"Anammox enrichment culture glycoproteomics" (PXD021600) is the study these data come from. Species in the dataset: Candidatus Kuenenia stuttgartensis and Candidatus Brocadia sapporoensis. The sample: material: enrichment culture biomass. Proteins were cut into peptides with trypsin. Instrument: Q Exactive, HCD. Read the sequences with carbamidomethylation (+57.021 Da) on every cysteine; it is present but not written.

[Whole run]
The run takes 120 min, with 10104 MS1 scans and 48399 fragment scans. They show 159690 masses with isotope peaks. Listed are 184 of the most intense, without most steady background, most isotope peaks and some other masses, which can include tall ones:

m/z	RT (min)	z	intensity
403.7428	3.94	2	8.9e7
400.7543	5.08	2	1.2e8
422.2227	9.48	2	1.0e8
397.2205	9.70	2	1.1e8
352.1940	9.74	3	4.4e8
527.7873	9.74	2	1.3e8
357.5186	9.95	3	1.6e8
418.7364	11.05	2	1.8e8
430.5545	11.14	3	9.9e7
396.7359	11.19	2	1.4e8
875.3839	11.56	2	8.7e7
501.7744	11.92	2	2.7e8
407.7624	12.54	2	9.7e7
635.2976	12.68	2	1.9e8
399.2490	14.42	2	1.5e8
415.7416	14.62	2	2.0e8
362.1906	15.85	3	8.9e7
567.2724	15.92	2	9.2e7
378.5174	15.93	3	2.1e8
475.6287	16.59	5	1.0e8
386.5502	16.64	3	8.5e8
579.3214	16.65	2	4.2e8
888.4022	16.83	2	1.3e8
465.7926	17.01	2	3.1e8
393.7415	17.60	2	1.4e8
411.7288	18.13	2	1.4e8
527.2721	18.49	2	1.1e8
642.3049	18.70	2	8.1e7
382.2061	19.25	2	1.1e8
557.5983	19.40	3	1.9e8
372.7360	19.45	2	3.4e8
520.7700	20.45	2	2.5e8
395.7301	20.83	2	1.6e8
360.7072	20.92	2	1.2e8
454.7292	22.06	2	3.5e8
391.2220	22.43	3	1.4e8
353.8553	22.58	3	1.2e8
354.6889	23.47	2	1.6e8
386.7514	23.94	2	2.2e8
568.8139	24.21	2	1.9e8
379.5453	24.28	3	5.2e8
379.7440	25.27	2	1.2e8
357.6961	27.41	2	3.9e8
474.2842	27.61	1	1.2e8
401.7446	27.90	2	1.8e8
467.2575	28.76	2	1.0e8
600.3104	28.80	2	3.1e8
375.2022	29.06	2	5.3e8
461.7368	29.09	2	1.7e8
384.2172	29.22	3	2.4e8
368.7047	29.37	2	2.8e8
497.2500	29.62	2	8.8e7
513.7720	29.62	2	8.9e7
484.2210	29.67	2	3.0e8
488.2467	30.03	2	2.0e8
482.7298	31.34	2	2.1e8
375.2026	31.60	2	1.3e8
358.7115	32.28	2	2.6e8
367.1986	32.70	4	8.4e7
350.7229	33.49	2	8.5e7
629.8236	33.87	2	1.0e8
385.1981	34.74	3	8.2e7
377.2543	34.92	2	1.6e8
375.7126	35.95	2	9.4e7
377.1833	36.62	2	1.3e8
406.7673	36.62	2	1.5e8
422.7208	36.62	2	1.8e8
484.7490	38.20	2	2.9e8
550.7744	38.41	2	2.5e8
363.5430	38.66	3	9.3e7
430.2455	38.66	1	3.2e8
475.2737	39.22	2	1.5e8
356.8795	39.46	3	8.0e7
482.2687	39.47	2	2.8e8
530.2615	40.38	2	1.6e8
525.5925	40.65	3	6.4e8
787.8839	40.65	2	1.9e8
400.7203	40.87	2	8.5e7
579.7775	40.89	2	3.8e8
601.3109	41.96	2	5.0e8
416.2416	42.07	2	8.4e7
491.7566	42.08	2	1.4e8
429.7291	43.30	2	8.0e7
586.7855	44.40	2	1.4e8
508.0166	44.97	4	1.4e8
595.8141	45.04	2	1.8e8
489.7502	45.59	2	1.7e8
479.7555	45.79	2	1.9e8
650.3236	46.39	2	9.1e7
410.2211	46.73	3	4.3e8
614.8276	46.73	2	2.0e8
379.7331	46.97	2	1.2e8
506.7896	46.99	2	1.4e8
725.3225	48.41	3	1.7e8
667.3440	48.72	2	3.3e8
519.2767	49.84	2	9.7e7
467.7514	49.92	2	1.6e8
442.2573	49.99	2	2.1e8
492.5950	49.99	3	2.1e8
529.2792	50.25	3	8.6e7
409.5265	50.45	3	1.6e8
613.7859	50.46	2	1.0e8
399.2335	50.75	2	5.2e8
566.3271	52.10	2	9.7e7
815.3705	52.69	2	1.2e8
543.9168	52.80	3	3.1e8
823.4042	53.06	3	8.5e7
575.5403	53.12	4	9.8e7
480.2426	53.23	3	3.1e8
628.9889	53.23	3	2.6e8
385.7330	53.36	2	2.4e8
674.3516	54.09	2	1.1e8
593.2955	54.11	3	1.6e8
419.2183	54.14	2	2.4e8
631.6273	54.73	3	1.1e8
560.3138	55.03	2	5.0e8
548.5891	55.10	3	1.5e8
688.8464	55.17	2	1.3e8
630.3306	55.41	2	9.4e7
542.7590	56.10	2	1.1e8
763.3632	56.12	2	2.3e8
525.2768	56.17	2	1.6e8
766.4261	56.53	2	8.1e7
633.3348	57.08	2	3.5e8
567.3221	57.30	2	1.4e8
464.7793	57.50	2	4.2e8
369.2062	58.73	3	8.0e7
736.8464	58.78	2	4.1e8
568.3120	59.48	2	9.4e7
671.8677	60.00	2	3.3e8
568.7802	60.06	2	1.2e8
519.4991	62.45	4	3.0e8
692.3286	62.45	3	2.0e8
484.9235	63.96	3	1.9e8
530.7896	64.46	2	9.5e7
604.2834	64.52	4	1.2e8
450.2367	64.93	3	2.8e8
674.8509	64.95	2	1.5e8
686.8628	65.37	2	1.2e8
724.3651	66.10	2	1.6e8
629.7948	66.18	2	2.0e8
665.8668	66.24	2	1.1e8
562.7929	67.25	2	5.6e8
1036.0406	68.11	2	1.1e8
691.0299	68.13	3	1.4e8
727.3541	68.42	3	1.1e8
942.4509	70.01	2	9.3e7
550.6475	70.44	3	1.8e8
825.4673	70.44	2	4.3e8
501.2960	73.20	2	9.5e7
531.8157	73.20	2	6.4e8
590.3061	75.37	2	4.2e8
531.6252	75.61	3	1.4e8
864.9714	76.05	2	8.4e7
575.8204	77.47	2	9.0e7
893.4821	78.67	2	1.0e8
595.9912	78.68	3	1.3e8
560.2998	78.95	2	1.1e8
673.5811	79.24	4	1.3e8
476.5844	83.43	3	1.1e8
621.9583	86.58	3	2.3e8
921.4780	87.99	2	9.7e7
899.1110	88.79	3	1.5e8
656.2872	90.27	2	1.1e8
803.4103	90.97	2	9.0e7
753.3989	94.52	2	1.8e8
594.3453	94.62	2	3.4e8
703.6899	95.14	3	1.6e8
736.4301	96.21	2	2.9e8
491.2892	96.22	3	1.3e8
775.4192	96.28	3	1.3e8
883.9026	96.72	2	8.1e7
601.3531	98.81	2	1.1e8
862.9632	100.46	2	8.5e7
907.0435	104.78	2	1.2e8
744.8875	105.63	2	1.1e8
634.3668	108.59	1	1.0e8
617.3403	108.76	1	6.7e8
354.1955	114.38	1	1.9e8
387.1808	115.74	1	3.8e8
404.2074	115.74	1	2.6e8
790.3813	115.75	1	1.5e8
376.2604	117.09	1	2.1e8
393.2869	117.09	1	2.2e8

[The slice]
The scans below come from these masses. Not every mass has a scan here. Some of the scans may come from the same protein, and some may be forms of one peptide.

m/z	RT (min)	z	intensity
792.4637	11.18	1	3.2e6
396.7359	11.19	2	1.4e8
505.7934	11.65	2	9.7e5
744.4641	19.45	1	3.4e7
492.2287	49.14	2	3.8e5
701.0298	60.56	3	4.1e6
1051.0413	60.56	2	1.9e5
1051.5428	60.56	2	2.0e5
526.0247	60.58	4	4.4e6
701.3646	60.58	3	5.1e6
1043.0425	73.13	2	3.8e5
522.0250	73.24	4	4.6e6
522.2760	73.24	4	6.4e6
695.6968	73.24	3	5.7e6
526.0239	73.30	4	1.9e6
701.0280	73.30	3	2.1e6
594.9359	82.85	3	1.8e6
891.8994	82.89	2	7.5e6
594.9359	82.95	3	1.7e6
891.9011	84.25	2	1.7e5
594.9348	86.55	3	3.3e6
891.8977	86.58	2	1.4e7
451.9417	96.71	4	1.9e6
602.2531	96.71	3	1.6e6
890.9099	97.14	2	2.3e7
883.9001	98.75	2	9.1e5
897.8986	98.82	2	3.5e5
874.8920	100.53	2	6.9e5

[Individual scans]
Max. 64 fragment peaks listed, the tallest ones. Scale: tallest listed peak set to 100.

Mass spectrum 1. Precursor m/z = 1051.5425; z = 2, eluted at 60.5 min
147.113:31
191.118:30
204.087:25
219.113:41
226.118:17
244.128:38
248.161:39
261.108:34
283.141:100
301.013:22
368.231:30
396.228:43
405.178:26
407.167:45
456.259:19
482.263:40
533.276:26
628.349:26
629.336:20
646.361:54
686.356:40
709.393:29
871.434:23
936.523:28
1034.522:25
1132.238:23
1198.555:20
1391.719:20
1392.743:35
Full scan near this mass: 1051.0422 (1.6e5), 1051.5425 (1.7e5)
Possible identities:
  FAADKLKEM(ox)DAGVNLSFTK with an M+1 precursor | 0.99
Source protein: Hydroxylamine oxidoreductase (hao, Q1PX48, Kuenenia stuttgartiensis)
Ions assigned: y1 +K = 147.113 | y2 +T = 248.161 | y4 +SF = 482.263 | y6 +NL = 709.393 | y9 +AGV = 936.523 | b2 +FA = 219.113 | b4 +AD = 405.178 | b5 +K = 533.276 | b6 +L = 646.361 | y10-NH3 = 1034.522 | y13-CH4SO = 1391.719 | b6-H2O = 628.349 | b6-NH3 = 629.336 | a2 = 191.118 | int(DK) = 244.128

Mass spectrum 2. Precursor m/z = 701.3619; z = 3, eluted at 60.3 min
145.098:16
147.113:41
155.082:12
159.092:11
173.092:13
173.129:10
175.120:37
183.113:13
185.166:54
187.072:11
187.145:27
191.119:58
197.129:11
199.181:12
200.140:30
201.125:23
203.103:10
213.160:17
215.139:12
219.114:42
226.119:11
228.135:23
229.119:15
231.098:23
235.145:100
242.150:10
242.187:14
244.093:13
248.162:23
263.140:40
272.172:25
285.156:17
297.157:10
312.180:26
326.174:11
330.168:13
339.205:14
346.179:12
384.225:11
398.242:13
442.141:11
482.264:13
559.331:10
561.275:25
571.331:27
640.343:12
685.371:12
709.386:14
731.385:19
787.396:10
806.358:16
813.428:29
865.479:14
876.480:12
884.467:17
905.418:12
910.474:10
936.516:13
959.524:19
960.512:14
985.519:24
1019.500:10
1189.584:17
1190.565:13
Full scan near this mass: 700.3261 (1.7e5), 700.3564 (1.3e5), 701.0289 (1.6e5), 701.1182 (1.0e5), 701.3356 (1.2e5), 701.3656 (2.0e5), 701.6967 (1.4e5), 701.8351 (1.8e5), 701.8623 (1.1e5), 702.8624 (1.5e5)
Possible identities:
  FAADKLKEM(ox)DAGVNLSFTK with an M+1 precursor | 0.85
Source protein: Hydroxylamine oxidoreductase (hao, Q1PX48, Kuenenia stuttgartiensis)
Ions assigned: y1 +K = 147.113 | y2 +T = 248.162 | y4 +SF = 482.264 | y6 +NL = 709.386 | y8 +GV = 865.479 | y9 +A = 936.516 | b2 +FA = 219.114 | a2 = 191.119

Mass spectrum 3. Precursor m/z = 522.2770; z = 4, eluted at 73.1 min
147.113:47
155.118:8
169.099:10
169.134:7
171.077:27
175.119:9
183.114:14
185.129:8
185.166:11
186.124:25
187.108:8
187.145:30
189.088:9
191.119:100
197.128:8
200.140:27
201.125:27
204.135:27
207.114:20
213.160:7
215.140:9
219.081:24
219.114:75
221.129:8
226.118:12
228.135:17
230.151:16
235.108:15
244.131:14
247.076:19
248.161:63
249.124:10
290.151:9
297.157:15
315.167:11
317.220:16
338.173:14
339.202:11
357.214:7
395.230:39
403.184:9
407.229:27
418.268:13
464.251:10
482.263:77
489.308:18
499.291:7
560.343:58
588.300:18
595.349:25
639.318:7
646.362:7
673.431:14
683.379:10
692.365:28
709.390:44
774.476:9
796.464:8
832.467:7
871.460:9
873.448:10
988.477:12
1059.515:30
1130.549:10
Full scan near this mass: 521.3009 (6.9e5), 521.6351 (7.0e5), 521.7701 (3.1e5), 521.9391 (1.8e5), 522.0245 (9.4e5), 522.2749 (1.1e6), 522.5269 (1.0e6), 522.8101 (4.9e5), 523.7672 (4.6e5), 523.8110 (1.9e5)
Possible identities:
  FAADKLKEMDAGVNLSFTK with an M+1 precursor | 0.99
Source protein: Hydroxylamine oxidoreductase (hao, Q1PX48, Kuenenia stuttgartiensis)
Ions assigned: y1 +K = 147.113 | y2 +T = 248.161 | y3 +F = 395.230 | y4 +S = 482.263 | y5 +L = 595.349 | y6 +N = 709.390 | b2 +FA = 219.114 | b3 +A = 290.151 | b6 +DKL = 646.362 | b12++ = 639.318 | y2-H2O = 230.151 | y4-H2O = 464.251 | y6-NH3 = 692.365 | b6-NH3++ = 315.167 | a2 = 191.119 | int(LS-H2O) = 183.114 | int(NL-CO) = 200.140 | int(LS) = 201.125 | int(SF-CO) = 207.114 | int(MD-CO) = 219.081 | int(FT-CO) = 221.129 | int(NL) = 228.135 | int(SF) = 235.108 | int(DK) = 244.131 | int(MD) = 247.076 | int(FT) = 249.124 | int(DKL) = 357.214

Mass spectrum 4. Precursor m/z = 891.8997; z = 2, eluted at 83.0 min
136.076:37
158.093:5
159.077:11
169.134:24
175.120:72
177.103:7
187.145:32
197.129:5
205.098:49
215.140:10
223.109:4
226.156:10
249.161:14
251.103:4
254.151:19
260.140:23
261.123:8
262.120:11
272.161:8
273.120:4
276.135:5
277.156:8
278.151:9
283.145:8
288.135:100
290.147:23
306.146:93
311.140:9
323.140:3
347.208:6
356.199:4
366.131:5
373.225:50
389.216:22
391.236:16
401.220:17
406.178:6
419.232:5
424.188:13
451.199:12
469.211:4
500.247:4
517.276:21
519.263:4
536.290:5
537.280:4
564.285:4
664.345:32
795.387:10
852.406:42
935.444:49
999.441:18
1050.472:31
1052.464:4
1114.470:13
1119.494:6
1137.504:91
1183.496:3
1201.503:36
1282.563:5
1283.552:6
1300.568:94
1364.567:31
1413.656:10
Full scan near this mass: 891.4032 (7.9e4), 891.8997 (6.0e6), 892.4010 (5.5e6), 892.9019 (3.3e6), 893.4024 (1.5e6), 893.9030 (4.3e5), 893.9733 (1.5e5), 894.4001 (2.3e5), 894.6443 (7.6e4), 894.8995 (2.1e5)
Possible identities:
  FGTIYSDM(ox)GMFQVDR | 0.99
Source protein: Hydroxylamine oxidoreductase (hao, Q1PX48, Kuenenia stuttgartiensis)
Ions assigned: y1 +R = 175.120 | y2 +D = 290.147 | y3 +V = 389.216 | y4 +Q = 517.276 | y5 +F = 664.345 | y6 +M = 795.387 | y7 +G = 852.406 | y8 +M(ox) = 999.441 | y9 +D = 1114.470 | y10 +S = 1201.503 | y11 +Y = 1364.567 | b2 +FG = 205.098 | b3 +T = 306.146 | b4 +I = 419.232 | y1-NH3 = 158.093 | y2-NH3 = 273.120 | y4-NH3 = 500.247 | y8-CH4SO = 935.444 | y9-CH4SO = 1050.472 | y10-CH4SO = 1137.504 | y10-H2O = 1183.496 | y11-CH4SO = 1300.568 | y12-CH4SO = 1413.656 | b3-H2O = 288.135 | b4-H2O = 401.220 | b5-H2O = 564.285 | a2 = 177.103 | a3 = 278.151 | a4 = 391.236 | int(GT) = 159.077 | int(TI-CO) = 187.145 | int(TI-H2O) = 197.129 | int(TI) = 215.140 | int(YS-CO) = 223.109 | int(IY-CO) = 249.161 | int(YS) = 251.103 | int(GTI-H2O) = 254.151 | int(GTI) = 272.161 | int(FQ) = 276.135 | int(IY) = 277.156 | int(YSD) = 366.131 | imm(Y) = 136.076

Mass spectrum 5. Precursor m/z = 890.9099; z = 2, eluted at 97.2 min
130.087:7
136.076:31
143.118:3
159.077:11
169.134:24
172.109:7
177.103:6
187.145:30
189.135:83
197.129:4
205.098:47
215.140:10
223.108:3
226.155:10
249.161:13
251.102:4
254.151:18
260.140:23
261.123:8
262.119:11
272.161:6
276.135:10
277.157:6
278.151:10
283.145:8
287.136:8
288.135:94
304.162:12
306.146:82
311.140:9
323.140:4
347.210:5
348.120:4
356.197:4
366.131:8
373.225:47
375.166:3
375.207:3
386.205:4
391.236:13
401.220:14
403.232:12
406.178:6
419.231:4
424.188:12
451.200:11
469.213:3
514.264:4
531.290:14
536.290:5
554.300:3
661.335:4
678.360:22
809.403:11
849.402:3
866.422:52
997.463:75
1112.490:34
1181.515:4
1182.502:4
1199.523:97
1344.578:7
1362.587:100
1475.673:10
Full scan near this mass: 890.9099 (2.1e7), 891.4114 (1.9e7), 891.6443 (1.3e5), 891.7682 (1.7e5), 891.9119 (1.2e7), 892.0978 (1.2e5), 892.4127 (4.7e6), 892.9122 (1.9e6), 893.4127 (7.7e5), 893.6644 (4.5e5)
Relative to scan 4, the neutral mass is about 1.98 Da lighter. The peaks in common include scan 4's b2, b3 and b4. Shifted by that mass: that scan's y8 to 997.463, y9 to 1112.490, y10 to 1199.523, y11 to 1362.587.
Possible identities:
  FGTIYSDMGMFQVDR(me) | 0.90
Source protein: Hydroxylamine oxidoreductase (hao, Q1PX48, Kuenenia stuttgartiensis)
Ions assigned: y1 +R(me) = 189.135 | y2 +D = 304.162 | y3 +V = 403.232 | y4 +Q = 531.290 | y5 +F = 678.360 | y6 +M = 809.403 | y7 +G = 866.422 | y8 +M = 997.463 | y9 +D = 1112.490 | y10 +S = 1199.523 | y11 +Y = 1362.587 | y12 +I = 1475.673 | b2 +FG = 205.098 | b3 +T = 306.146 | b4 +I = 419.231 | y1-NH3 = 172.109 | y2-NH3 = 287.136 | y3-NH3 = 386.205 | y4-NH3 = 514.264 | y5-NH3 = 661.335 | y7-NH3 = 849.402 | y10-H2O = 1181.515 | y10-NH3 = 1182.502 | y11-H2O = 1344.578 | b3-H2O = 288.135 | b4-H2O = 401.220 | a2 = 177.103 | a3 = 278.151 | a4 = 391.236 | int(GT) = 159.077 | int(TI-CO) = 187.145 | int(TI-H2O) = 197.129 | int(TI) = 215.140 | int(YS-CO) = 223.108 | int(IY-CO) = 249.161 | int(YS) = 251.102 | int(GTI-H2O) = 254.151 | int(GTI) = 272.161 | int(FQ) = 276.135 | int(IY) = 277.157 | int(YSD-H2O) = 348.120 | int(YSD) = 366.131 | int(FQV) = 375.207 | imm(Y) = 136.076

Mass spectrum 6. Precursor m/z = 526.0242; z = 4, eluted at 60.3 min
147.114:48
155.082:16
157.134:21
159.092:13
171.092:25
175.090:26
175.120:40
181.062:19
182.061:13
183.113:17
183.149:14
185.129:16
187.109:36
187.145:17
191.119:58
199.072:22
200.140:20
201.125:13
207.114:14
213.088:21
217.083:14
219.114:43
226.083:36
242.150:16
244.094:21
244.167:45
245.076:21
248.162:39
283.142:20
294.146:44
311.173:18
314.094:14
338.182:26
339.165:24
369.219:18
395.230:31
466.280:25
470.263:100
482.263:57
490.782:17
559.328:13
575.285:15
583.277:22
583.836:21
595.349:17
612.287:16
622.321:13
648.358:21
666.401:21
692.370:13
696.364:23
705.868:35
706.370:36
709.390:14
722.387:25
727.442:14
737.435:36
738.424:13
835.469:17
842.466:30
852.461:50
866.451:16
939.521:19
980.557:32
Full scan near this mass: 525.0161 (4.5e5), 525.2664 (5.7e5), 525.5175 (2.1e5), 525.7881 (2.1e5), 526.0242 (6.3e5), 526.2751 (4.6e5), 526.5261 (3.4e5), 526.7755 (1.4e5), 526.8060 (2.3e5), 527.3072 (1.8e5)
Possible identities:
  FAADKLKEM(ox)DAGVNLSFTK | 0.90
Source protein: Hydroxylamine oxidoreductase (hao, Q1PX48, Kuenenia stuttgartiensis)
Ions assigned: y1 +K = 147.114 | y2 +T = 248.162 | y3 +F = 395.230 | y4 +S = 482.263 | y5 +L = 595.349 | y6 +N = 709.390 | b2 +FA = 219.114 | y6-NH3 = 692.370 | a2 = 191.119
Likely also present: ENLQAMDESVKDASLKYR (4+), giving y1 = 175.120 | b2 = 244.094 | y2 = 338.182 | y3 = 466.280 | y5 = 666.401 | y6 = 737.435 | y7 = 852.461 | y8 = 980.557

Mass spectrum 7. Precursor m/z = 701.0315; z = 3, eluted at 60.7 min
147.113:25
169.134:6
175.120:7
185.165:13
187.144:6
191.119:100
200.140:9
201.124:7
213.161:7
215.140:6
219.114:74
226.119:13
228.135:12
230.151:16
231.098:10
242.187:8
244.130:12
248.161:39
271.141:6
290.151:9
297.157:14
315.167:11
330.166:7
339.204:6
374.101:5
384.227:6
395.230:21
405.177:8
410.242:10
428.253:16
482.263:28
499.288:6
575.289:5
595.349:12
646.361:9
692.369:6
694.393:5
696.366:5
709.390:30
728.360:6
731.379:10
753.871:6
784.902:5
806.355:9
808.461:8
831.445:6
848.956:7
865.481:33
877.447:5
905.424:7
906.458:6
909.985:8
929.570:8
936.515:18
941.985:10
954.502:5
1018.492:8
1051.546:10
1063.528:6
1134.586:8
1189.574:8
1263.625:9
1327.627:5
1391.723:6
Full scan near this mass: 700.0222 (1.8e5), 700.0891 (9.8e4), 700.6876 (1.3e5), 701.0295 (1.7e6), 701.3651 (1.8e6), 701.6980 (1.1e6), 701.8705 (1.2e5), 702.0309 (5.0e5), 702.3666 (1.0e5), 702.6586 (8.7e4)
Same neutral mass as scan 6, in a different charge state and at about the same time. Shared peaks include that scan's b2, y1, y2, y3, y4, y5 and y6.
Possible identities:
  FAADKLKEM(ox)DAGVNLSFTK | 0.99
Source protein: Hydroxylamine oxidoreductase (hao, Q1PX48, Kuenenia stuttgartiensis)
Ions assigned: y1 +K = 147.113 | y2 +T = 248.161 | y3 +F = 395.230 | y4 +S = 482.263 | y5 +L = 595.349 | y6 +N = 709.390 | y7 +V = 808.461 | y8 +G = 865.481 | y9 +A = 936.515 | y10 +D = 1051.546 | y12 +EM(ox) = 1327.627 | y13++ +K = 728.360 | y14++ +L = 784.902 | y15++ +K = 848.956 | y16++ +D = 906.458 | y17++ +A = 941.985 | b2 +FA = 219.114 | b3 +A = 290.151 | b4 +D = 405.177 | b6 +KL = 646.361 | b14++ = 753.871 | y2-H2O = 230.151 | y6-NH3 = 692.369 | y11-CH4SO = 1134.586 | y12-CH4SO = 1263.625 | y13-CH4SO = 1391.723 | y13-CH4SO++ = 696.366 | y17-CH4SO++ = 909.985 | b6-NH3++ = 315.167 | a2 = 191.119 | int(NL-CO) = 200.140 | int(LS) = 201.124 | int(NL) = 228.135 | int(KL) = 242.187 | int(DK) = 244.130 | int(GVN) = 271.141 | int(GVNL) = 384.227 | int(ADKL) = 428.253

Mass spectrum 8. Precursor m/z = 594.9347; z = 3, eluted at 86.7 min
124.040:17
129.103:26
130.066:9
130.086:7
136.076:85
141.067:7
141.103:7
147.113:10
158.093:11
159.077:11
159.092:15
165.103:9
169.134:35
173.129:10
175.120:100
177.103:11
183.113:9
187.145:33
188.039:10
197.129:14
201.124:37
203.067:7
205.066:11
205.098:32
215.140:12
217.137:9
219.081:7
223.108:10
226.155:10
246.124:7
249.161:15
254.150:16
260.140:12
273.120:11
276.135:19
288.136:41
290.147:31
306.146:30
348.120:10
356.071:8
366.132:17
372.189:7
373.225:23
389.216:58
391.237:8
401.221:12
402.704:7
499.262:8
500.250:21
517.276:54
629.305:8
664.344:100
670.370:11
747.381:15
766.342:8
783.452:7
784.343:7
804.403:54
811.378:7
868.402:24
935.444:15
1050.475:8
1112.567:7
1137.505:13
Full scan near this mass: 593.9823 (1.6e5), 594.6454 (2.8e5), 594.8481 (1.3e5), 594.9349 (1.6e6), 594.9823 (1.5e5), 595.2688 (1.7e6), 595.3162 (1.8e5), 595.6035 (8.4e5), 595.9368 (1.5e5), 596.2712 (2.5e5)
Same neutral mass as scan 4, in a different charge state, but 4 min later. A modification may sit on another residue here, which would move the fragments between the two sites. Recurring here: scan 4's b2, b3, y1, y2, y3, y4 and y5.
Possible identities:
  FGTIYSDMGM(ox)FQVDR | 0.99
Source protein: Hydroxylamine oxidoreductase (hao, Q1PX48, Kuenenia stuttgartiensis)
Ions assigned: y1 +R = 175.120 | y2 +D = 290.147 | y3 +V = 389.216 | y4 +Q = 517.276 | y5 +F = 664.344 | y6 +M(ox) = 811.378 | y7 +G = 868.402 | b2 +FG = 205.098 | b3 +T = 306.146 | y1-NH3 = 158.093 | y2-NH3 = 273.120 | y3-NH3 = 372.189 | y4-H2O = 499.262 | y4-NH3 = 500.250 | y6-CH4SO = 747.381 | y7-CH4SO = 804.403 | y8-CH4SO = 935.444 | y9-CH4SO = 1050.475 | y10-CH4SO = 1137.505 | b3-H2O = 288.136 | b4-H2O = 401.221 | b7-H2O = 766.342 | a2 = 177.103 | int(GT-H2O) = 141.067 | int(GT) = 159.077 | int(TI-CO) = 187.145 | int(TI-H2O) = 197.129 | int(SD) = 203.067 | int(GM(ox)) = 205.066 | int(TI) = 215.140 | int(FQ) = 276.135 | int(YSD-H2O) = 348.120 | int(YSD) = 366.132 | imm(Y) = 136.076

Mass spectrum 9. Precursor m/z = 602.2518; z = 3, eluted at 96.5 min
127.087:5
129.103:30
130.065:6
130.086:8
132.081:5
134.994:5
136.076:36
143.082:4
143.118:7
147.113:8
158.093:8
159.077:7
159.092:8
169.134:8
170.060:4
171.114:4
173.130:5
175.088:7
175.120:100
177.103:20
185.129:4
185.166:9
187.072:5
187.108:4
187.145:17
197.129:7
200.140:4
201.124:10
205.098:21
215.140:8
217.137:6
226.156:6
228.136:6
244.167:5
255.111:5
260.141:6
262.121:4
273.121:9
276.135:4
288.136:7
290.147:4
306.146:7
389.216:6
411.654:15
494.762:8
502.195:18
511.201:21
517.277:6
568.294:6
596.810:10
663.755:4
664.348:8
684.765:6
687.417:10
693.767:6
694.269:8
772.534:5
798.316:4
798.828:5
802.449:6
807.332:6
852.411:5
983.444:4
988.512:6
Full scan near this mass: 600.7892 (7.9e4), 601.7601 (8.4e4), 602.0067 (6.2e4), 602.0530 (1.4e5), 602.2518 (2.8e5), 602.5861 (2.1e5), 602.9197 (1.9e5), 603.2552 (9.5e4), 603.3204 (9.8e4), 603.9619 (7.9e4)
Compared with scan 4, the neutral mass is about 21.95 Da heavier. Shared peaks include scan 4's b2, b3, y1, y2, y3, y4, y5 and y7.
Possible identities:
  FGTIYSDMGMFQVDR, carrying a calcium ion in place of two protons (+37.947 Da) at an undetermined site | 0.90
Source protein: Hydroxylamine oxidoreductase (hao, Q1PX48, Kuenenia stuttgartiensis)
Ions assigned: y1 +R = 175.120 | y2 +D = 290.147 | y3 +V = 389.216 | y4 +Q = 517.277 | y5 +F = 664.348 | y7 +GM = 852.411 | y8 +M = 983.444 | y11++ +YSD(ca) = 693.767 | b2 +FG = 205.098 | b3 +T = 306.146 | y1-NH3 = 158.093 | y2-NH3 = 273.121 | y11-H2O++ = 684.765 | b3-H2O = 288.136 | a2 = 177.103 | int(GT) = 159.077 | int(TI-CO) = 187.145 | int(TI-H2O) = 197.129 | int(QV-CO) = 200.140 | int(TI) = 215.140 | int(QV) = 228.136 | int(FQ) = 276.135 | imm(Y) = 136.076 | y11++ iso1 = 694.269

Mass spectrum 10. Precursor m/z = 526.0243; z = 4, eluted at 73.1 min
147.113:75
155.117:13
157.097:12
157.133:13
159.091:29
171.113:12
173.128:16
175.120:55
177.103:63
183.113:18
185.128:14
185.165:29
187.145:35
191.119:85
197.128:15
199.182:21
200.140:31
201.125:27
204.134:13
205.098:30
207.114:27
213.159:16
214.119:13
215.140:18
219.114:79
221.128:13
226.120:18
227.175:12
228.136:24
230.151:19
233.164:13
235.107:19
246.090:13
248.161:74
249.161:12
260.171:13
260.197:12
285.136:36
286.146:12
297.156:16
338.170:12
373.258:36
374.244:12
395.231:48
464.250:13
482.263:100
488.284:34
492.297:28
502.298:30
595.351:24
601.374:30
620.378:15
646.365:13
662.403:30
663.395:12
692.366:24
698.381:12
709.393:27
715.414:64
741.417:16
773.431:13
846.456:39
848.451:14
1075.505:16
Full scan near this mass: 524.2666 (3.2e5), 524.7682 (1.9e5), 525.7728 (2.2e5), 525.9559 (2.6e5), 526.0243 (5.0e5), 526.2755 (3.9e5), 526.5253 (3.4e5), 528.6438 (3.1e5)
Same precursor as scan 6, but 13 min later. Recurring here: scan 6's b2, y1, y2, y3, y4, y5 and y6.
Possible identities:
  FAADKLKEM(ox)DAGVNLSFTK | 0.90
Source protein: Hydroxylamine oxidoreductase (hao, Q1PX48, Kuenenia stuttgartiensis)
Ions assigned: y1 +K = 147.113 | y2 +T = 248.161 | y3 +F = 395.231 | y4 +S = 482.263 | y5 +L = 595.351 | y6 +N = 709.393 | b2 +FA = 219.114 | b6 = 646.365 | y2-H2O = 230.151 | y4-H2O = 464.250 | y6-NH3 = 692.366 | y8-NH3 = 848.451 | a2 = 191.119 | int(AGV) = 228.136

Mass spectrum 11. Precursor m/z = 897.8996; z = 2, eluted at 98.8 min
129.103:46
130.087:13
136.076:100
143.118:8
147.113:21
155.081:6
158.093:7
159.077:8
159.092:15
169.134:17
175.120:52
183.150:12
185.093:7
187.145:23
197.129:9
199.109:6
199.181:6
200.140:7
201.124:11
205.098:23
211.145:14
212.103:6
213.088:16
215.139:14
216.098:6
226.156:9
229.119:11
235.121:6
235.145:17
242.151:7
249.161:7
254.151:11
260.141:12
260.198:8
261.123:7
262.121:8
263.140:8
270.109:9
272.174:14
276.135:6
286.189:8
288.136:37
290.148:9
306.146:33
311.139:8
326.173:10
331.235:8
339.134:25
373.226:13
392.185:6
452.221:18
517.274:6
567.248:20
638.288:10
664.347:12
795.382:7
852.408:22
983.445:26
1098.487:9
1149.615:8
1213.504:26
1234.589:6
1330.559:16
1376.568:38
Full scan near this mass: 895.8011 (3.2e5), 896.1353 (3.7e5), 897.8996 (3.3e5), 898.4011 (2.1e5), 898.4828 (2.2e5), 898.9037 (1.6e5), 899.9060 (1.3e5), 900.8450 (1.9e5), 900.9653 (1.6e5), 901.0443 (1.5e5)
Compared with scan 9, the neutral mass is about 9.95 Da lighter. Shared peaks include that scan's b2, b3, y1, y2, y4, y5, y7 and y8.
Possible identities:
  FGTIYS(fo)DMGMFQVDR | 0.90
Source protein: Hydroxylamine oxidoreductase (hao, Q1PX48, Kuenenia stuttgartiensis)
Ions assigned: y1 +R = 175.120 | y2 +D = 290.148 | y4 +QV = 517.274 | y5 +F = 664.347 | y6 +M = 795.382 | y7 +G = 852.408 | y8 +M = 983.445 | y9 +D = 1098.487 | y10 +S(fo) = 1213.504 | y11 +Y = 1376.568 | b2 +FG = 205.098 | b3 +T = 306.146 | y1-NH3 = 158.093 | b3-H2O = 288.136 | int(GT) = 159.077 | int(TI-CO) = 187.145 | int(TI-H2O) = 197.129 | int(TI) = 215.139 | int(FQ) = 276.135 | int(IYS(fo)) = 392.185 | imm(Y) = 136.076

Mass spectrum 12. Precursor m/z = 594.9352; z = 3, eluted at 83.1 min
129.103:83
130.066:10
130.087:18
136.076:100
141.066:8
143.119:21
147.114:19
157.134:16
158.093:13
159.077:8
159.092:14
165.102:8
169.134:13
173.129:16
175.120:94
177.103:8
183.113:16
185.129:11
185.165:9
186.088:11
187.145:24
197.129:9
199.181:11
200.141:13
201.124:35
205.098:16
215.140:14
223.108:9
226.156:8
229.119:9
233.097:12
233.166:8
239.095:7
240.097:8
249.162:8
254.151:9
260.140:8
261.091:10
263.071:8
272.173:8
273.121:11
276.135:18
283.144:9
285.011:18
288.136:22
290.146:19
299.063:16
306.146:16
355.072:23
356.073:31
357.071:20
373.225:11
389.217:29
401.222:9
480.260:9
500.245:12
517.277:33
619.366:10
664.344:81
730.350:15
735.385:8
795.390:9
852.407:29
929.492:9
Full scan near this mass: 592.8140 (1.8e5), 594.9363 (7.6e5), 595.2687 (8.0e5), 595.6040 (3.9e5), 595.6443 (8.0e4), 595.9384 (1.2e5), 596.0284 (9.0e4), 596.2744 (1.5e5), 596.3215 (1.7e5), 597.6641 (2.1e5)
Same neutral mass as scan 4, at another charge and at about the same time. Shared peaks include scan 4's b3, y1, y2, y3, y4, y5, y6 and y7.
Possible identities:
  FGTIYSDM(ox)GMFQVDR | 0.99
Source protein: Hydroxylamine oxidoreductase (hao, Q1PX48, Kuenenia stuttgartiensis)
Ions assigned: y1 +R = 175.120 | y2 +D = 290.146 | y3 +V = 389.217 | y4 +Q = 517.277 | y5 +F = 664.344 | y6 +M = 795.390 | y7 +G = 852.407 | b2 +FG = 205.098 | b3 +T = 306.146 | y1-NH3 = 158.093 | y2-NH3 = 273.121 | y4-NH3 = 500.245 | b3-H2O = 288.136 | b4-H2O = 401.222 | a2 = 177.103 | int(GT-H2O) = 141.066 | int(GT) = 159.077 | int(TI-CO) = 187.145 | int(TI-H2O) = 197.129 | int(TI) = 215.140 | int(DM(ox)) = 263.071 | int(FQ) = 276.135 | imm(Y) = 136.076

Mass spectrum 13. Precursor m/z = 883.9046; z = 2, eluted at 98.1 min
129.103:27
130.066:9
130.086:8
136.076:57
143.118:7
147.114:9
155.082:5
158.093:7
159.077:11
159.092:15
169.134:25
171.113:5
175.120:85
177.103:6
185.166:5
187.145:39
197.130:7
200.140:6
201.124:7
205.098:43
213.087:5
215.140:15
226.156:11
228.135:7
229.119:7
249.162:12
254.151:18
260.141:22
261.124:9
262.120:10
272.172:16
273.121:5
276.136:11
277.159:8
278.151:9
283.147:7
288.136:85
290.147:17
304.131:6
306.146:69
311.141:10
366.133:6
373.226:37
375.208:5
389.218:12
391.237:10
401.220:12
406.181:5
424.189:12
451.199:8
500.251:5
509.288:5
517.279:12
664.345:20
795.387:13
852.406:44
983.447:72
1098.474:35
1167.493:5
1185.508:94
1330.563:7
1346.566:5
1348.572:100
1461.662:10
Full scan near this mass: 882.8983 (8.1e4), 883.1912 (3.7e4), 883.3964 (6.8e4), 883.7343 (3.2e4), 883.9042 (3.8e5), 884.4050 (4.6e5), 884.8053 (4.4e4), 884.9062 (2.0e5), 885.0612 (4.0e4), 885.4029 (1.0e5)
Compared with scan 5, the neutral mass is about 14.01 Da lighter. Shared peaks include scan 5's b2 and b3. Shifted by that mass: that scan's y1 to 175.120, y2 to 290.147, y3 to 389.218, y4 to 517.279, y5 to 664.345.
Possible identities:
  FGTIYSDMGMFQVDR | 0.99
Source protein: Hydroxylamine oxidoreductase (hao, Q1PX48, Kuenenia stuttgartiensis)
Ions assigned: y1 +R = 175.120 | y2 +D = 290.147 | y3 +V = 389.218 | y4 +Q = 517.279 | y5 +F = 664.345 | y6 +M = 795.387 | y7 +G = 852.406 | y8 +M = 983.447 | y9 +D = 1098.474 | y10 +S = 1185.508 | y11 +Y = 1348.572 | y12 +I = 1461.662 | b2 +FG = 205.098 | b3 +T = 306.146 | y1-NH3 = 158.093 | y2-NH3 = 273.121 | y4-NH3 = 500.251 | y10-H2O = 1167.493 | y11-H2O = 1330.563 | b3-H2O = 288.136 | b4-H2O = 401.220 | a2 = 177.103 | a3 = 278.151 | int(GT) = 159.077 | int(TI-CO) = 187.145 | int(TI-H2O) = 197.130 | int(QV-CO) = 200.140 | int(TI) = 215.140 | int(QV) = 228.135 | int(FQ) = 276.136 | int(YSD) = 366.133 | imm(Y) = 136.076

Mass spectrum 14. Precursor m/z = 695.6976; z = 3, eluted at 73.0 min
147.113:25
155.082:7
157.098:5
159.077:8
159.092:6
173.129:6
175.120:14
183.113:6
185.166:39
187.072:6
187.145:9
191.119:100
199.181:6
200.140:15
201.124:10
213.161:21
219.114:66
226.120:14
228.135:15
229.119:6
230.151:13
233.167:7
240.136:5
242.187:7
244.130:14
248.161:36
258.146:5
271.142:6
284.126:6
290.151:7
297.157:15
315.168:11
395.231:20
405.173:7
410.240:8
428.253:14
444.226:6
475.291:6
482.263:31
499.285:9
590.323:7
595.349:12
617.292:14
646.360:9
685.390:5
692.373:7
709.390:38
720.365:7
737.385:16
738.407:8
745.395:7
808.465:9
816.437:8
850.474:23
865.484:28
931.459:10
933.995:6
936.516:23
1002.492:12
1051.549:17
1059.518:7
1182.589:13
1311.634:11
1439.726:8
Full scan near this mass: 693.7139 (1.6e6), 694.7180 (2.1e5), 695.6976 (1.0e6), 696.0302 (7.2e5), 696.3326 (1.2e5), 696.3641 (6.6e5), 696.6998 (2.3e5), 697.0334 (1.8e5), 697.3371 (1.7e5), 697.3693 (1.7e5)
Against scan 6, this peptide measures about 16.00 Da lighter. Recurring here: that scan's b2, y1, y2, y3, y4, y5 and y6.
Possible identities:
  FAADKLKEMDAGVNLSFTK | 0.99
Source protein: Hydroxylamine oxidoreductase (hao, Q1PX48, Kuenenia stuttgartiensis)
Ions assigned: y1 +K = 147.113 | y2 +T = 248.161 | y3 +F = 395.231 | y4 +S = 482.263 | y5 +L = 595.349 | y6 +N = 709.390 | y7 +V = 808.465 | y8 +G = 865.484 | y9 +A = 936.516 | y10 +D = 1051.549 | y11 +M = 1182.589 | y12 +E = 1311.634 | y13 +K = 1439.726 | y13++ = 720.365 | y17++ = 933.995 | b2 +FA = 219.114 | b3 +A = 290.151 | b4 +D = 405.173 | b6 +KL = 646.360 | y2-H2O = 230.151 | y6-NH3 = 692.373 | b6-NH3++ = 315.168 | a2 = 191.119 | int(GV) = 157.098 | int(AD-CO) = 159.077 | int(LS-CO) = 173.129 | int(LS-H2O) = 183.113 | int(AD) = 187.072 | int(NL-CO) = 200.140 | int(LS) = 201.124 | int(NL) = 228.135 | int(KE-H2O) = 240.136 | int(KL) = 242.187 | int(DK) = 244.130 | int(KE) = 258.146 | int(GVN) = 271.142 | int(ADKL) = 428.253

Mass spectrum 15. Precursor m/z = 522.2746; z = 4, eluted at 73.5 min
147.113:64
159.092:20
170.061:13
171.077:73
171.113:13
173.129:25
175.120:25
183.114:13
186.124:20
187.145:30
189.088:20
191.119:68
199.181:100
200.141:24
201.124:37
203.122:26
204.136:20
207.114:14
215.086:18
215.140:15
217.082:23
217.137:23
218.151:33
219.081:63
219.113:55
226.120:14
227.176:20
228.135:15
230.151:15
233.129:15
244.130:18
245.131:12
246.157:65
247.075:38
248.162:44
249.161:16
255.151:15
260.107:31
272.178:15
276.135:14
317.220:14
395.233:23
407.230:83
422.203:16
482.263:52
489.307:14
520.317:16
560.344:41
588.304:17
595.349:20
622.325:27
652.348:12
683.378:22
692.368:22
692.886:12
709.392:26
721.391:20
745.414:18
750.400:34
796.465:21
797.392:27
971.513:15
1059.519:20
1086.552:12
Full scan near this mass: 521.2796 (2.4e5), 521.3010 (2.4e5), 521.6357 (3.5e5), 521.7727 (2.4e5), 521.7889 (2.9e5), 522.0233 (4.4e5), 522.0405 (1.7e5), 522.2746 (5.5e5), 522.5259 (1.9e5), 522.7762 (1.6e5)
Possible identities:
  FAADKLKEMDAGVNLSFTK with an M+1 precursor | 0.90
Source protein: Hydroxylamine oxidoreductase (hao, Q1PX48, Kuenenia stuttgartiensis)
Ions assigned: y1 +K = 147.113 | y2 +T = 248.162 | y3 +F = 395.233 | y4 +S = 482.263 | y5 +L = 595.349 | y6 +N = 709.392 | b2 +FA = 219.113 | y2-H2O = 230.151 | y6-NH3 = 692.368 | a2 = 191.119 | int(AGV) = 228.135

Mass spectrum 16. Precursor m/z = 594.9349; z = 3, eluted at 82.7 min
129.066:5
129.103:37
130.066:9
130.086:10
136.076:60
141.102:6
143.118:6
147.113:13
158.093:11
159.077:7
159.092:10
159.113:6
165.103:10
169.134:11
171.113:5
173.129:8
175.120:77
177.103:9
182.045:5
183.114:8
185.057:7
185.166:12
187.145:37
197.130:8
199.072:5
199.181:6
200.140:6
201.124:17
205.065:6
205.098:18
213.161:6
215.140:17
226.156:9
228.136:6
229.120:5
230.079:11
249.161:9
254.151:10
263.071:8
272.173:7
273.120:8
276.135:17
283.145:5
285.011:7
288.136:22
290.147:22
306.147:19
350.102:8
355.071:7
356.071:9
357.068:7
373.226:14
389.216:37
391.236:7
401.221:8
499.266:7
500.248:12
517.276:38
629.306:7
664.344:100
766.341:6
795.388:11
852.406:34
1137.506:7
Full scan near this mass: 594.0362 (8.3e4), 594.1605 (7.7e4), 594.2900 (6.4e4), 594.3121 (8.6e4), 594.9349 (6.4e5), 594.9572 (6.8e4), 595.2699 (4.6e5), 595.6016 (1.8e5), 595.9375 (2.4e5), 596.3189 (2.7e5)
The same precursor as scan 8, but 4 min earlier. A modification may sit on another residue here, which would move the fragments between the two sites. Shared peaks include that scan's b2, b3, y1, y2, y3, y4 and y5.
Possible identities:
  FGTIYSDM(ox)GMFQVDR | 0.99
Source protein: Hydroxylamine oxidoreductase (hao, Q1PX48, Kuenenia stuttgartiensis)
Ions assigned: y1 +R = 175.120 | y2 +D = 290.147 | y3 +V = 389.216 | y4 +Q = 517.276 | y5 +F = 664.344 | y6 +M = 795.388 | y7 +G = 852.406 | b2 +FG = 205.098 | b3 +T = 306.147 | y1-NH3 = 158.093 | y2-NH3 = 273.120 | y4-H2O = 499.266 | y4-NH3 = 500.248 | y10-CH4SO = 1137.506 | b3-H2O = 288.136 | b4-H2O = 401.221 | b7-H2O = 766.341 | a2 = 177.103 | int(GT) = 159.077 | int(TI-CO) = 187.145 | int(TI-H2O) = 197.130 | int(QV-CO) = 200.140 | int(M(ox)G) = 205.065 | int(TI) = 215.140 | int(QV) = 228.136 | int(DM(ox)) = 263.071 | int(FQ) = 276.135 | int(SDM(ox)) = 350.102 | imm(Y) = 136.076

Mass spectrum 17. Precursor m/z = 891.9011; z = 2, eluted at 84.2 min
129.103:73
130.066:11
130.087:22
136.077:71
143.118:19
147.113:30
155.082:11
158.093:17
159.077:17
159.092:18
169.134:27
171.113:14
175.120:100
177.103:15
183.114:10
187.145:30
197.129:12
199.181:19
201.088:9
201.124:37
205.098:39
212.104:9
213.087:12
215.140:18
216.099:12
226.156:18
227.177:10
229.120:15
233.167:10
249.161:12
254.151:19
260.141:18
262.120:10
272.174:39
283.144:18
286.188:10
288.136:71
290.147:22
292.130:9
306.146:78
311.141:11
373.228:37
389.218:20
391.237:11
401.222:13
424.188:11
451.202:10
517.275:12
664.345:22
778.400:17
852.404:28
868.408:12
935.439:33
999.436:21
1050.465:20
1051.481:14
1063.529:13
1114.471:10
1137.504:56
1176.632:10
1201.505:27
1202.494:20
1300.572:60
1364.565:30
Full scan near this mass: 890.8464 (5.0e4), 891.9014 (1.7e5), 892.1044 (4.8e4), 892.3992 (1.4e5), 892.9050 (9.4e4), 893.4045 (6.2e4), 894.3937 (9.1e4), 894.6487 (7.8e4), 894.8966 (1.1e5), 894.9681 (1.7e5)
Same precursor as scan 4. Recurring here: scan 4's y3, y4, y5, y7, y8, y9, y10 and y11.
Possible identities:
  FGTIYSDM(ox)GMFQVDR | 0.85
  FGTIYSDMGM(ox)FQVDR | 0.10
Source protein: Hydroxylamine oxidoreductase (hao, Q1PX48, Kuenenia stuttgartiensis)
Ions assigned, taking the likeliest candidate: y1 +R = 175.120 | y2 +D = 290.147 | y3 +V = 389.218 | y4 +Q = 517.275 | y5 +F = 664.345 | y7 +GM = 852.404 | y8 +M(ox) = 999.436 | y9 +D = 1114.471 | y10 +S = 1201.505 | y11 +Y = 1364.565 | b2 +FG = 205.098 | b3 +T = 306.146 | y1-NH3 = 158.093 | y8-CH4SO = 935.439 | y10-CH4SO = 1137.504 | y11-CH4SO = 1300.572 | b3-H2O = 288.136 | b4-H2O = 401.222 | a2 = 177.103 | imm(Y) = 136.077

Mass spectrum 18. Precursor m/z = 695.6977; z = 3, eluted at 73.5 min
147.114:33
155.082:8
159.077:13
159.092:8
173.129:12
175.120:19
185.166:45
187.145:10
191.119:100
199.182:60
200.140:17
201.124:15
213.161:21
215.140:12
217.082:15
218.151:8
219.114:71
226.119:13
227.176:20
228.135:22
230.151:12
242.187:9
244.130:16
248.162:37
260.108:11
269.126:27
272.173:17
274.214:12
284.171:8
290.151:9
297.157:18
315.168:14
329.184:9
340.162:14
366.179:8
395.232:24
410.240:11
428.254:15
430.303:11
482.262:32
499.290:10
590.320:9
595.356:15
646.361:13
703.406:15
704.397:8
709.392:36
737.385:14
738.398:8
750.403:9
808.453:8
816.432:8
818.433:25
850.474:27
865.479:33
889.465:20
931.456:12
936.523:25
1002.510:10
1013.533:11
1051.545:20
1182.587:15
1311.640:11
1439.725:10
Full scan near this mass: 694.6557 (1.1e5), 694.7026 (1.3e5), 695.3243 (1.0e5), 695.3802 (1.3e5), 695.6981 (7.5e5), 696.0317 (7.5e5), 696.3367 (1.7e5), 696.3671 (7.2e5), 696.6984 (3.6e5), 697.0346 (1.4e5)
Same precursor as scan 14 and at about the same time. Recurring here: scan 14's y6, y7, y8, y9, y10, y11, y12 and y13.
Possible identities:
  FAADKLKEMDAGVNLSFTK | 0.99
Source protein: Hydroxylamine oxidoreductase (hao, Q1PX48, Kuenenia stuttgartiensis)
Ions assigned: y1 +K = 147.114 | y2 +T = 248.162 | y3 +F = 395.232 | y4 +S = 482.262 | y5 +L = 595.356 | y6 +N = 709.392 | y7 +V = 808.453 | y8 +G = 865.479 | y9 +A = 936.523 | y10 +D = 1051.545 | y11 +M = 1182.587 | y12 +E = 1311.640 | y13 +K = 1439.725 | b2 +FA = 219.114 | b3 +A = 290.151 | b6 +DKL = 646.361 | y2-H2O = 230.151 | y16-H2O++ = 889.465 | b6-NH3++ = 315.168 | a2 = 191.119 | int(LS-CO) = 173.129 | int(NL-CO) = 200.140 | int(LS) = 201.124 | int(NL) = 228.135 | int(KL) = 242.187 | int(DK) = 244.130 | int(ADKL) = 428.254

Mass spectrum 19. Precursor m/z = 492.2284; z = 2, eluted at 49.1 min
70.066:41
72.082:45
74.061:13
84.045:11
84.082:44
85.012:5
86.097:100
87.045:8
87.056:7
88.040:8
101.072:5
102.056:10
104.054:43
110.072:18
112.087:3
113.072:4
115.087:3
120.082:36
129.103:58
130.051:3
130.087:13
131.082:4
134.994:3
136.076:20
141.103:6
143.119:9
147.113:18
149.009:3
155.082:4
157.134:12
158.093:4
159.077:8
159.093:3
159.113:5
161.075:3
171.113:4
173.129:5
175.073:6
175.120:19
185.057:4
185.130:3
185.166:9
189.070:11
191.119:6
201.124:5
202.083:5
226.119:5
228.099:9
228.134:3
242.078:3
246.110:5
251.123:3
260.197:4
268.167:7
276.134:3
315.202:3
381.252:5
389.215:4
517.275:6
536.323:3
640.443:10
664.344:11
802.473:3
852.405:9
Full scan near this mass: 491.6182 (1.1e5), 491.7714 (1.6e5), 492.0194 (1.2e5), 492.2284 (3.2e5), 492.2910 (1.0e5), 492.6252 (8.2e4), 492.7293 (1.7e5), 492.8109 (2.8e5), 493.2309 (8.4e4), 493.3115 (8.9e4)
Relative to scan 13, the neutral mass is about 783.35 Da lighter. The peaks in common include that scan's y1, y3, y4, y5 and y7.
Possible identities:
  MGMFQVDR | 0.85
Source protein: Hydroxylamine oxidoreductase (hao, Q1PX48, Kuenenia stuttgartiensis)
Ions assigned: y1 +R = 175.120 | y3 +VD = 389.215 | y4 +Q = 517.275 | y5 +F = 664.344 | y7 +GM = 852.405 | b2 +MG = 189.070 | y1-NH3 = 158.093 | a2 = 161.075 | imm(V) = 72.082 | imm(Q-NH3) = 84.045 | imm(D) = 88.040 | imm(Q) = 101.072 | imm(M) = 104.054 | imm(R-NH3) = 112.087 | imm(F) = 120.082

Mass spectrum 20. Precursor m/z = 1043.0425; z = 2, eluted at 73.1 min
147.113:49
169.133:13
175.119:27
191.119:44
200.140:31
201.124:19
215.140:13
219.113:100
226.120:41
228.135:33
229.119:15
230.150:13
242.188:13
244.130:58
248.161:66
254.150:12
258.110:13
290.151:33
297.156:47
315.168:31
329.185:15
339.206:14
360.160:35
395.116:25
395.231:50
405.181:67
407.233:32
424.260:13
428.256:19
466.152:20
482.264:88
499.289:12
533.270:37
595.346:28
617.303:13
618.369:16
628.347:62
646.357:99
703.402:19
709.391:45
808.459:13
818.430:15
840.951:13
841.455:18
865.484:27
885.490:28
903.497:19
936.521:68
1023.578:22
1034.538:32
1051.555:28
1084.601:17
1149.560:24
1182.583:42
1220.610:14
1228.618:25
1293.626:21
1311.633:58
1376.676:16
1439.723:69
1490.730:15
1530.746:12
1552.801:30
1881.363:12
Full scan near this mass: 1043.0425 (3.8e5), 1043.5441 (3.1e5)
Same neutral mass as scan 14, at another charge and at about the same time. Recurring here: that scan's y6, y7, y8, y9, y10, y11, y12 and y13.
Possible identities:
  FAADKLKEMDAGVNLSFTK | 0.99
Source protein: Hydroxylamine oxidoreductase (hao, Q1PX48, Kuenenia stuttgartiensis)
Ions assigned: y1 +K = 147.113 | y2 +T = 248.161 | y3 +F = 395.231 | y4 +S = 482.264 | y5 +L = 595.346 | y6 +N = 709.391 | y7 +V = 808.459 | y8 +G = 865.484 | y9 +A = 936.521 | y10 +D = 1051.555 | y11 +M = 1182.583 | y12 +E = 1311.633 | y13 +K = 1439.723 | y14 +L = 1552.801 | y15++ +K = 840.951 | b2 +FA = 219.113 | b3 +A = 290.151 | b4 +D = 405.181 | b5 +K = 533.270 | b6 +L = 646.357 | b8 +KE = 903.497 | b9 +M = 1034.538 | b10 +D = 1149.560 | b11 +A = 1220.610 | b13 +GV = 1376.676 | b14 +N = 1490.730 | y2-H2O = 230.150 | y12-H2O = 1293.626 | b6-H2O = 628.347 | b8-H2O = 885.490 | a2 = 191.119 | int(NL-CO) = 200.140 | int(LS) = 201.124 | int(NL) = 228.135 | int(KL) = 242.188 | int(DK) = 244.130 | int(AAD) = 258.110 | int(ADK) = 315.168 | y15++ iso1 = 841.455

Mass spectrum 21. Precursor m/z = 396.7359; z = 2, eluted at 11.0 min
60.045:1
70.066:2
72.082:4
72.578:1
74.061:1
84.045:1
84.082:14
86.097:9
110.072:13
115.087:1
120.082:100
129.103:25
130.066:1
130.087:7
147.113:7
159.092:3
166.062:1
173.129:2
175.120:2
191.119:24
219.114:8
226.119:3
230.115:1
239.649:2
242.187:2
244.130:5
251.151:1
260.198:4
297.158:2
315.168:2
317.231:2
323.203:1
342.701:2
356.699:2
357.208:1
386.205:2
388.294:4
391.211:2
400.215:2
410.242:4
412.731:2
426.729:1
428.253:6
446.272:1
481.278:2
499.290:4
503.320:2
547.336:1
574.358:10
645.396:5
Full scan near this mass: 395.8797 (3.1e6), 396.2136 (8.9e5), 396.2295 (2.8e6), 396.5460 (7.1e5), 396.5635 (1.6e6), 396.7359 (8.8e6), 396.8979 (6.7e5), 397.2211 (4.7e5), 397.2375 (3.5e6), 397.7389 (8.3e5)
Possible identities:
  FAADKLK | 0.99
Source protein: Hydroxylamine oxidoreductase (hao, Q1PX48, Kuenenia stuttgartiensis)
Ions assigned: y1 +K = 147.113 | y2 +L = 260.198 | y3 +K = 388.294 | y4 +D = 503.320 | y5 +A = 574.358 | y6 +A = 645.396 | y6++ = 323.203 | b2 +FA = 219.114 | y1-H2O = 129.103 | y1-NH3 = 130.087 | y2-H2O = 242.187 | b6-NH3++ = 315.168 | a2 = 191.119 | int(DK) = 244.130 | int(AADK) = 386.205 | int(ADKL) = 428.253 | imm(K-NH3) = 84.082 | imm(L/I) = 86.097 | imm(F) = 120.082

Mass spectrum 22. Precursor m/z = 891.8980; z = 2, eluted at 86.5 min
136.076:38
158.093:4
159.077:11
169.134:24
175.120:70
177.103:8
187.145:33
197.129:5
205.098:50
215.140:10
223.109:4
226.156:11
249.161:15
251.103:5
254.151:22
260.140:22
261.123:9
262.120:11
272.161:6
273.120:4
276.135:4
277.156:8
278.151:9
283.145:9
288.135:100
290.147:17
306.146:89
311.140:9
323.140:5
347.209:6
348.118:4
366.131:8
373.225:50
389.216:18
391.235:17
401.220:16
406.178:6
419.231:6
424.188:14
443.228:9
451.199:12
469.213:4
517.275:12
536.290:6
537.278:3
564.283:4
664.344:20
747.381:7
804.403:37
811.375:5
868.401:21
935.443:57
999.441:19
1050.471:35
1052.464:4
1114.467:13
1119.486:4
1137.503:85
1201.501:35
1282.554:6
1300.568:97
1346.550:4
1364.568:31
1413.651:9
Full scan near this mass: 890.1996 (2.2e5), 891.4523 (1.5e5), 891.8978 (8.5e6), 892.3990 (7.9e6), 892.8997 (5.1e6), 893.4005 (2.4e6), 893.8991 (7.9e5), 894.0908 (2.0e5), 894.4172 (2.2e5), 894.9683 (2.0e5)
The same neutral mass as scan 8, at another charge and at about the same time. Recurring here: scan 8's b3, y1, y2, y3, y4, y5, y6 and y7.
Possible identities:
  FGTIYSDMGM(ox)FQVDR | 0.99
Source protein: Hydroxylamine oxidoreductase (hao, Q1PX48, Kuenenia stuttgartiensis)
Ions assigned: y1 +R = 175.120 | y2 +D = 290.147 | y3 +V = 389.216 | y4 +Q = 517.275 | y5 +F = 664.344 | y6 +M(ox) = 811.375 | y7 +G = 868.401 | y8 +M = 999.441 | y9 +D = 1114.467 | y10 +S = 1201.501 | y11 +Y = 1364.568 | b2 +FG = 205.098 | b3 +T = 306.146 | b4 +I = 419.231 | y1-NH3 = 158.093 | y2-NH3 = 273.120 | y6-CH4SO = 747.381 | y7-CH4SO = 804.403 | y8-CH4SO = 935.443 | y9-CH4SO = 1050.471 | y10-CH4SO = 1137.503 | y11-CH4SO = 1300.568 | y11-H2O = 1346.550 | y12-CH4SO = 1413.651 | b3-H2O = 288.135 | b4-H2O = 401.220 | b5-H2O = 564.283 | a2 = 177.103 | a3 = 278.151 | a4 = 391.235 | int(GT) = 159.077 | int(TI-CO) = 187.145 | int(TI-H2O) = 197.129 | int(TI) = 215.140 | int(YS-CO) = 223.109 | int(IY-CO) = 249.161 | int(YS) = 251.103 | int(GTI-H2O) = 254.151 | int(GTI) = 272.161 | int(FQ) = 276.135 | int(IY) = 277.156 | int(YSD-H2O) = 348.118 | int(YSD) = 366.131 | imm(Y) = 136.076

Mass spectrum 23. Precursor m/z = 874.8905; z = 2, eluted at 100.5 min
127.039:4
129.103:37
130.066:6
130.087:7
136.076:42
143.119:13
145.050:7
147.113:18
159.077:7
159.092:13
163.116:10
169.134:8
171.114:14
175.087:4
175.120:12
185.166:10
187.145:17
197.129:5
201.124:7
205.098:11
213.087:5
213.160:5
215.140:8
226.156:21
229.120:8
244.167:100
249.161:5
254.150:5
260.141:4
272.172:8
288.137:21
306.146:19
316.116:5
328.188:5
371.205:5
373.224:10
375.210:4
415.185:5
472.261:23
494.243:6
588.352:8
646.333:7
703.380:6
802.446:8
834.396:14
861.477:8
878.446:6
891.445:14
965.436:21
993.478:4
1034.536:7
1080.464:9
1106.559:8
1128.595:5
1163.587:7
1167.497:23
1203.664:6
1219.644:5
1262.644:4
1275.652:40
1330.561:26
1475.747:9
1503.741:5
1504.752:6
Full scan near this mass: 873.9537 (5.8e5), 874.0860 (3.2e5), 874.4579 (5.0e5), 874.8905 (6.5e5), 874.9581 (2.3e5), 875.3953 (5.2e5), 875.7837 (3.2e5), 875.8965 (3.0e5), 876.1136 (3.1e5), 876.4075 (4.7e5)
Against scan 13, this peptide measures about 18.03 Da lighter. Shared peaks include scan 13's b2, b3 and y1. Moved by the same mass: scan 13's y5 to 646.333, y7 to 834.396, y8 to 965.436, y9 to 1080.464, y10 to 1167.497.
Possible identities:
  FGTIYSDMGMFQVD(-h2o)R | 0.85
Source protein: Hydroxylamine oxidoreductase (hao, Q1PX48, Kuenenia stuttgartiensis)
Ions assigned: y1 +R = 175.120 | y3 +VD(-h2o) = 371.205 | y5 +FQ = 646.333 | y7 +GM = 834.396 | y8 +M = 965.436 | y9 +D = 1080.464 | y10 +S = 1167.497 | y11 +Y = 1330.561 | b2 +FG = 205.098 | b3 +T = 306.146 | b3-H2O = 288.137 | imm(Y) = 136.076

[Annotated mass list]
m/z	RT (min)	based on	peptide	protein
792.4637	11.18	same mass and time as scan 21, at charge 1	FAADKLK	hao
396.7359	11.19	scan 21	FAADKLK	hao
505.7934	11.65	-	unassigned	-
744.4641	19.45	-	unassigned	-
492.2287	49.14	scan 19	MGMFQVDR	hao
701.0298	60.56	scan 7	FAADKLKEM(ox)DAGVNLSFTK	hao
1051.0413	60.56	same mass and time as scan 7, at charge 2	FAADKLKEM(ox)DAGVNLSFTK	hao
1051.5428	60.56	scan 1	FAADKLKEM(ox)DAGVNLSFTK with an M+1 precursor	hao
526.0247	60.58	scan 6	FAADKLKEM(ox)DAGVNLSFTK	hao
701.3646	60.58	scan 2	FAADKLKEM(ox)DAGVNLSFTK with an M+1 precursor	hao
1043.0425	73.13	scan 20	FAADKLKEMDAGVNLSFTK	hao
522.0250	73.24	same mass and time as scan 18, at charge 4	FAADKLKEMDAGVNLSFTK	hao
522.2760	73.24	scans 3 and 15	FAADKLKEMDAGVNLSFTK with an M+1 precursor	hao
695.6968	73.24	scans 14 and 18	FAADKLKEMDAGVNLSFTK	hao
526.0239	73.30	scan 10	FAADKLKEM(ox)DAGVNLSFTK	hao
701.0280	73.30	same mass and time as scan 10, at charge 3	FAADKLKEM(ox)DAGVNLSFTK	hao
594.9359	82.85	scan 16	FGTIYSDM(ox)GMFQVDR	hao
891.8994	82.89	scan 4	FGTIYSDM(ox)GMFQVDR	hao
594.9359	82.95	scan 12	FGTIYSDM(ox)GMFQVDR	hao
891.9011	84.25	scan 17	FGTIYSDM(ox)GMFQVDR (site uncertain)	hao
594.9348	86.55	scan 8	FGTIYSDMGM(ox)FQVDR	hao
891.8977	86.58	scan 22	FGTIYSDMGM(ox)FQVDR	hao
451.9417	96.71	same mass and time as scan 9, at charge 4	FGTIYSDMGMFQVDR plus a calcium ion in place of two protons (+37.947 Da), site not determined	hao
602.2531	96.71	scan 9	FGTIYSDMGMFQVDR plus a calcium ion in place of two protons (+37.947 Da), site not determined	hao
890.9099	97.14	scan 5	FGTIYSDMGMFQVDR(me)	hao
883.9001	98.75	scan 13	FGTIYSDMGMFQVDR	hao
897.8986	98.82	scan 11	FGTIYS(fo)DMGMFQVDR	hao
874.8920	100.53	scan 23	FGTIYSDMGMFQVD(-h2o)R	hao

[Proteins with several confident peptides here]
- Scans 1, 2, 3, 4, 5, 6, 7, 8, 9, 10, 11, 12, 13, 14, 15, 16, 17, 18, 19, 20, 21, 22 and 23: 4 peptides of Hydroxylamine oxidoreductase (hao, Q1PX48, Kuenenia stuttgartiensis). These scans cover residues 316-330 and 354-372 of its 536 residues.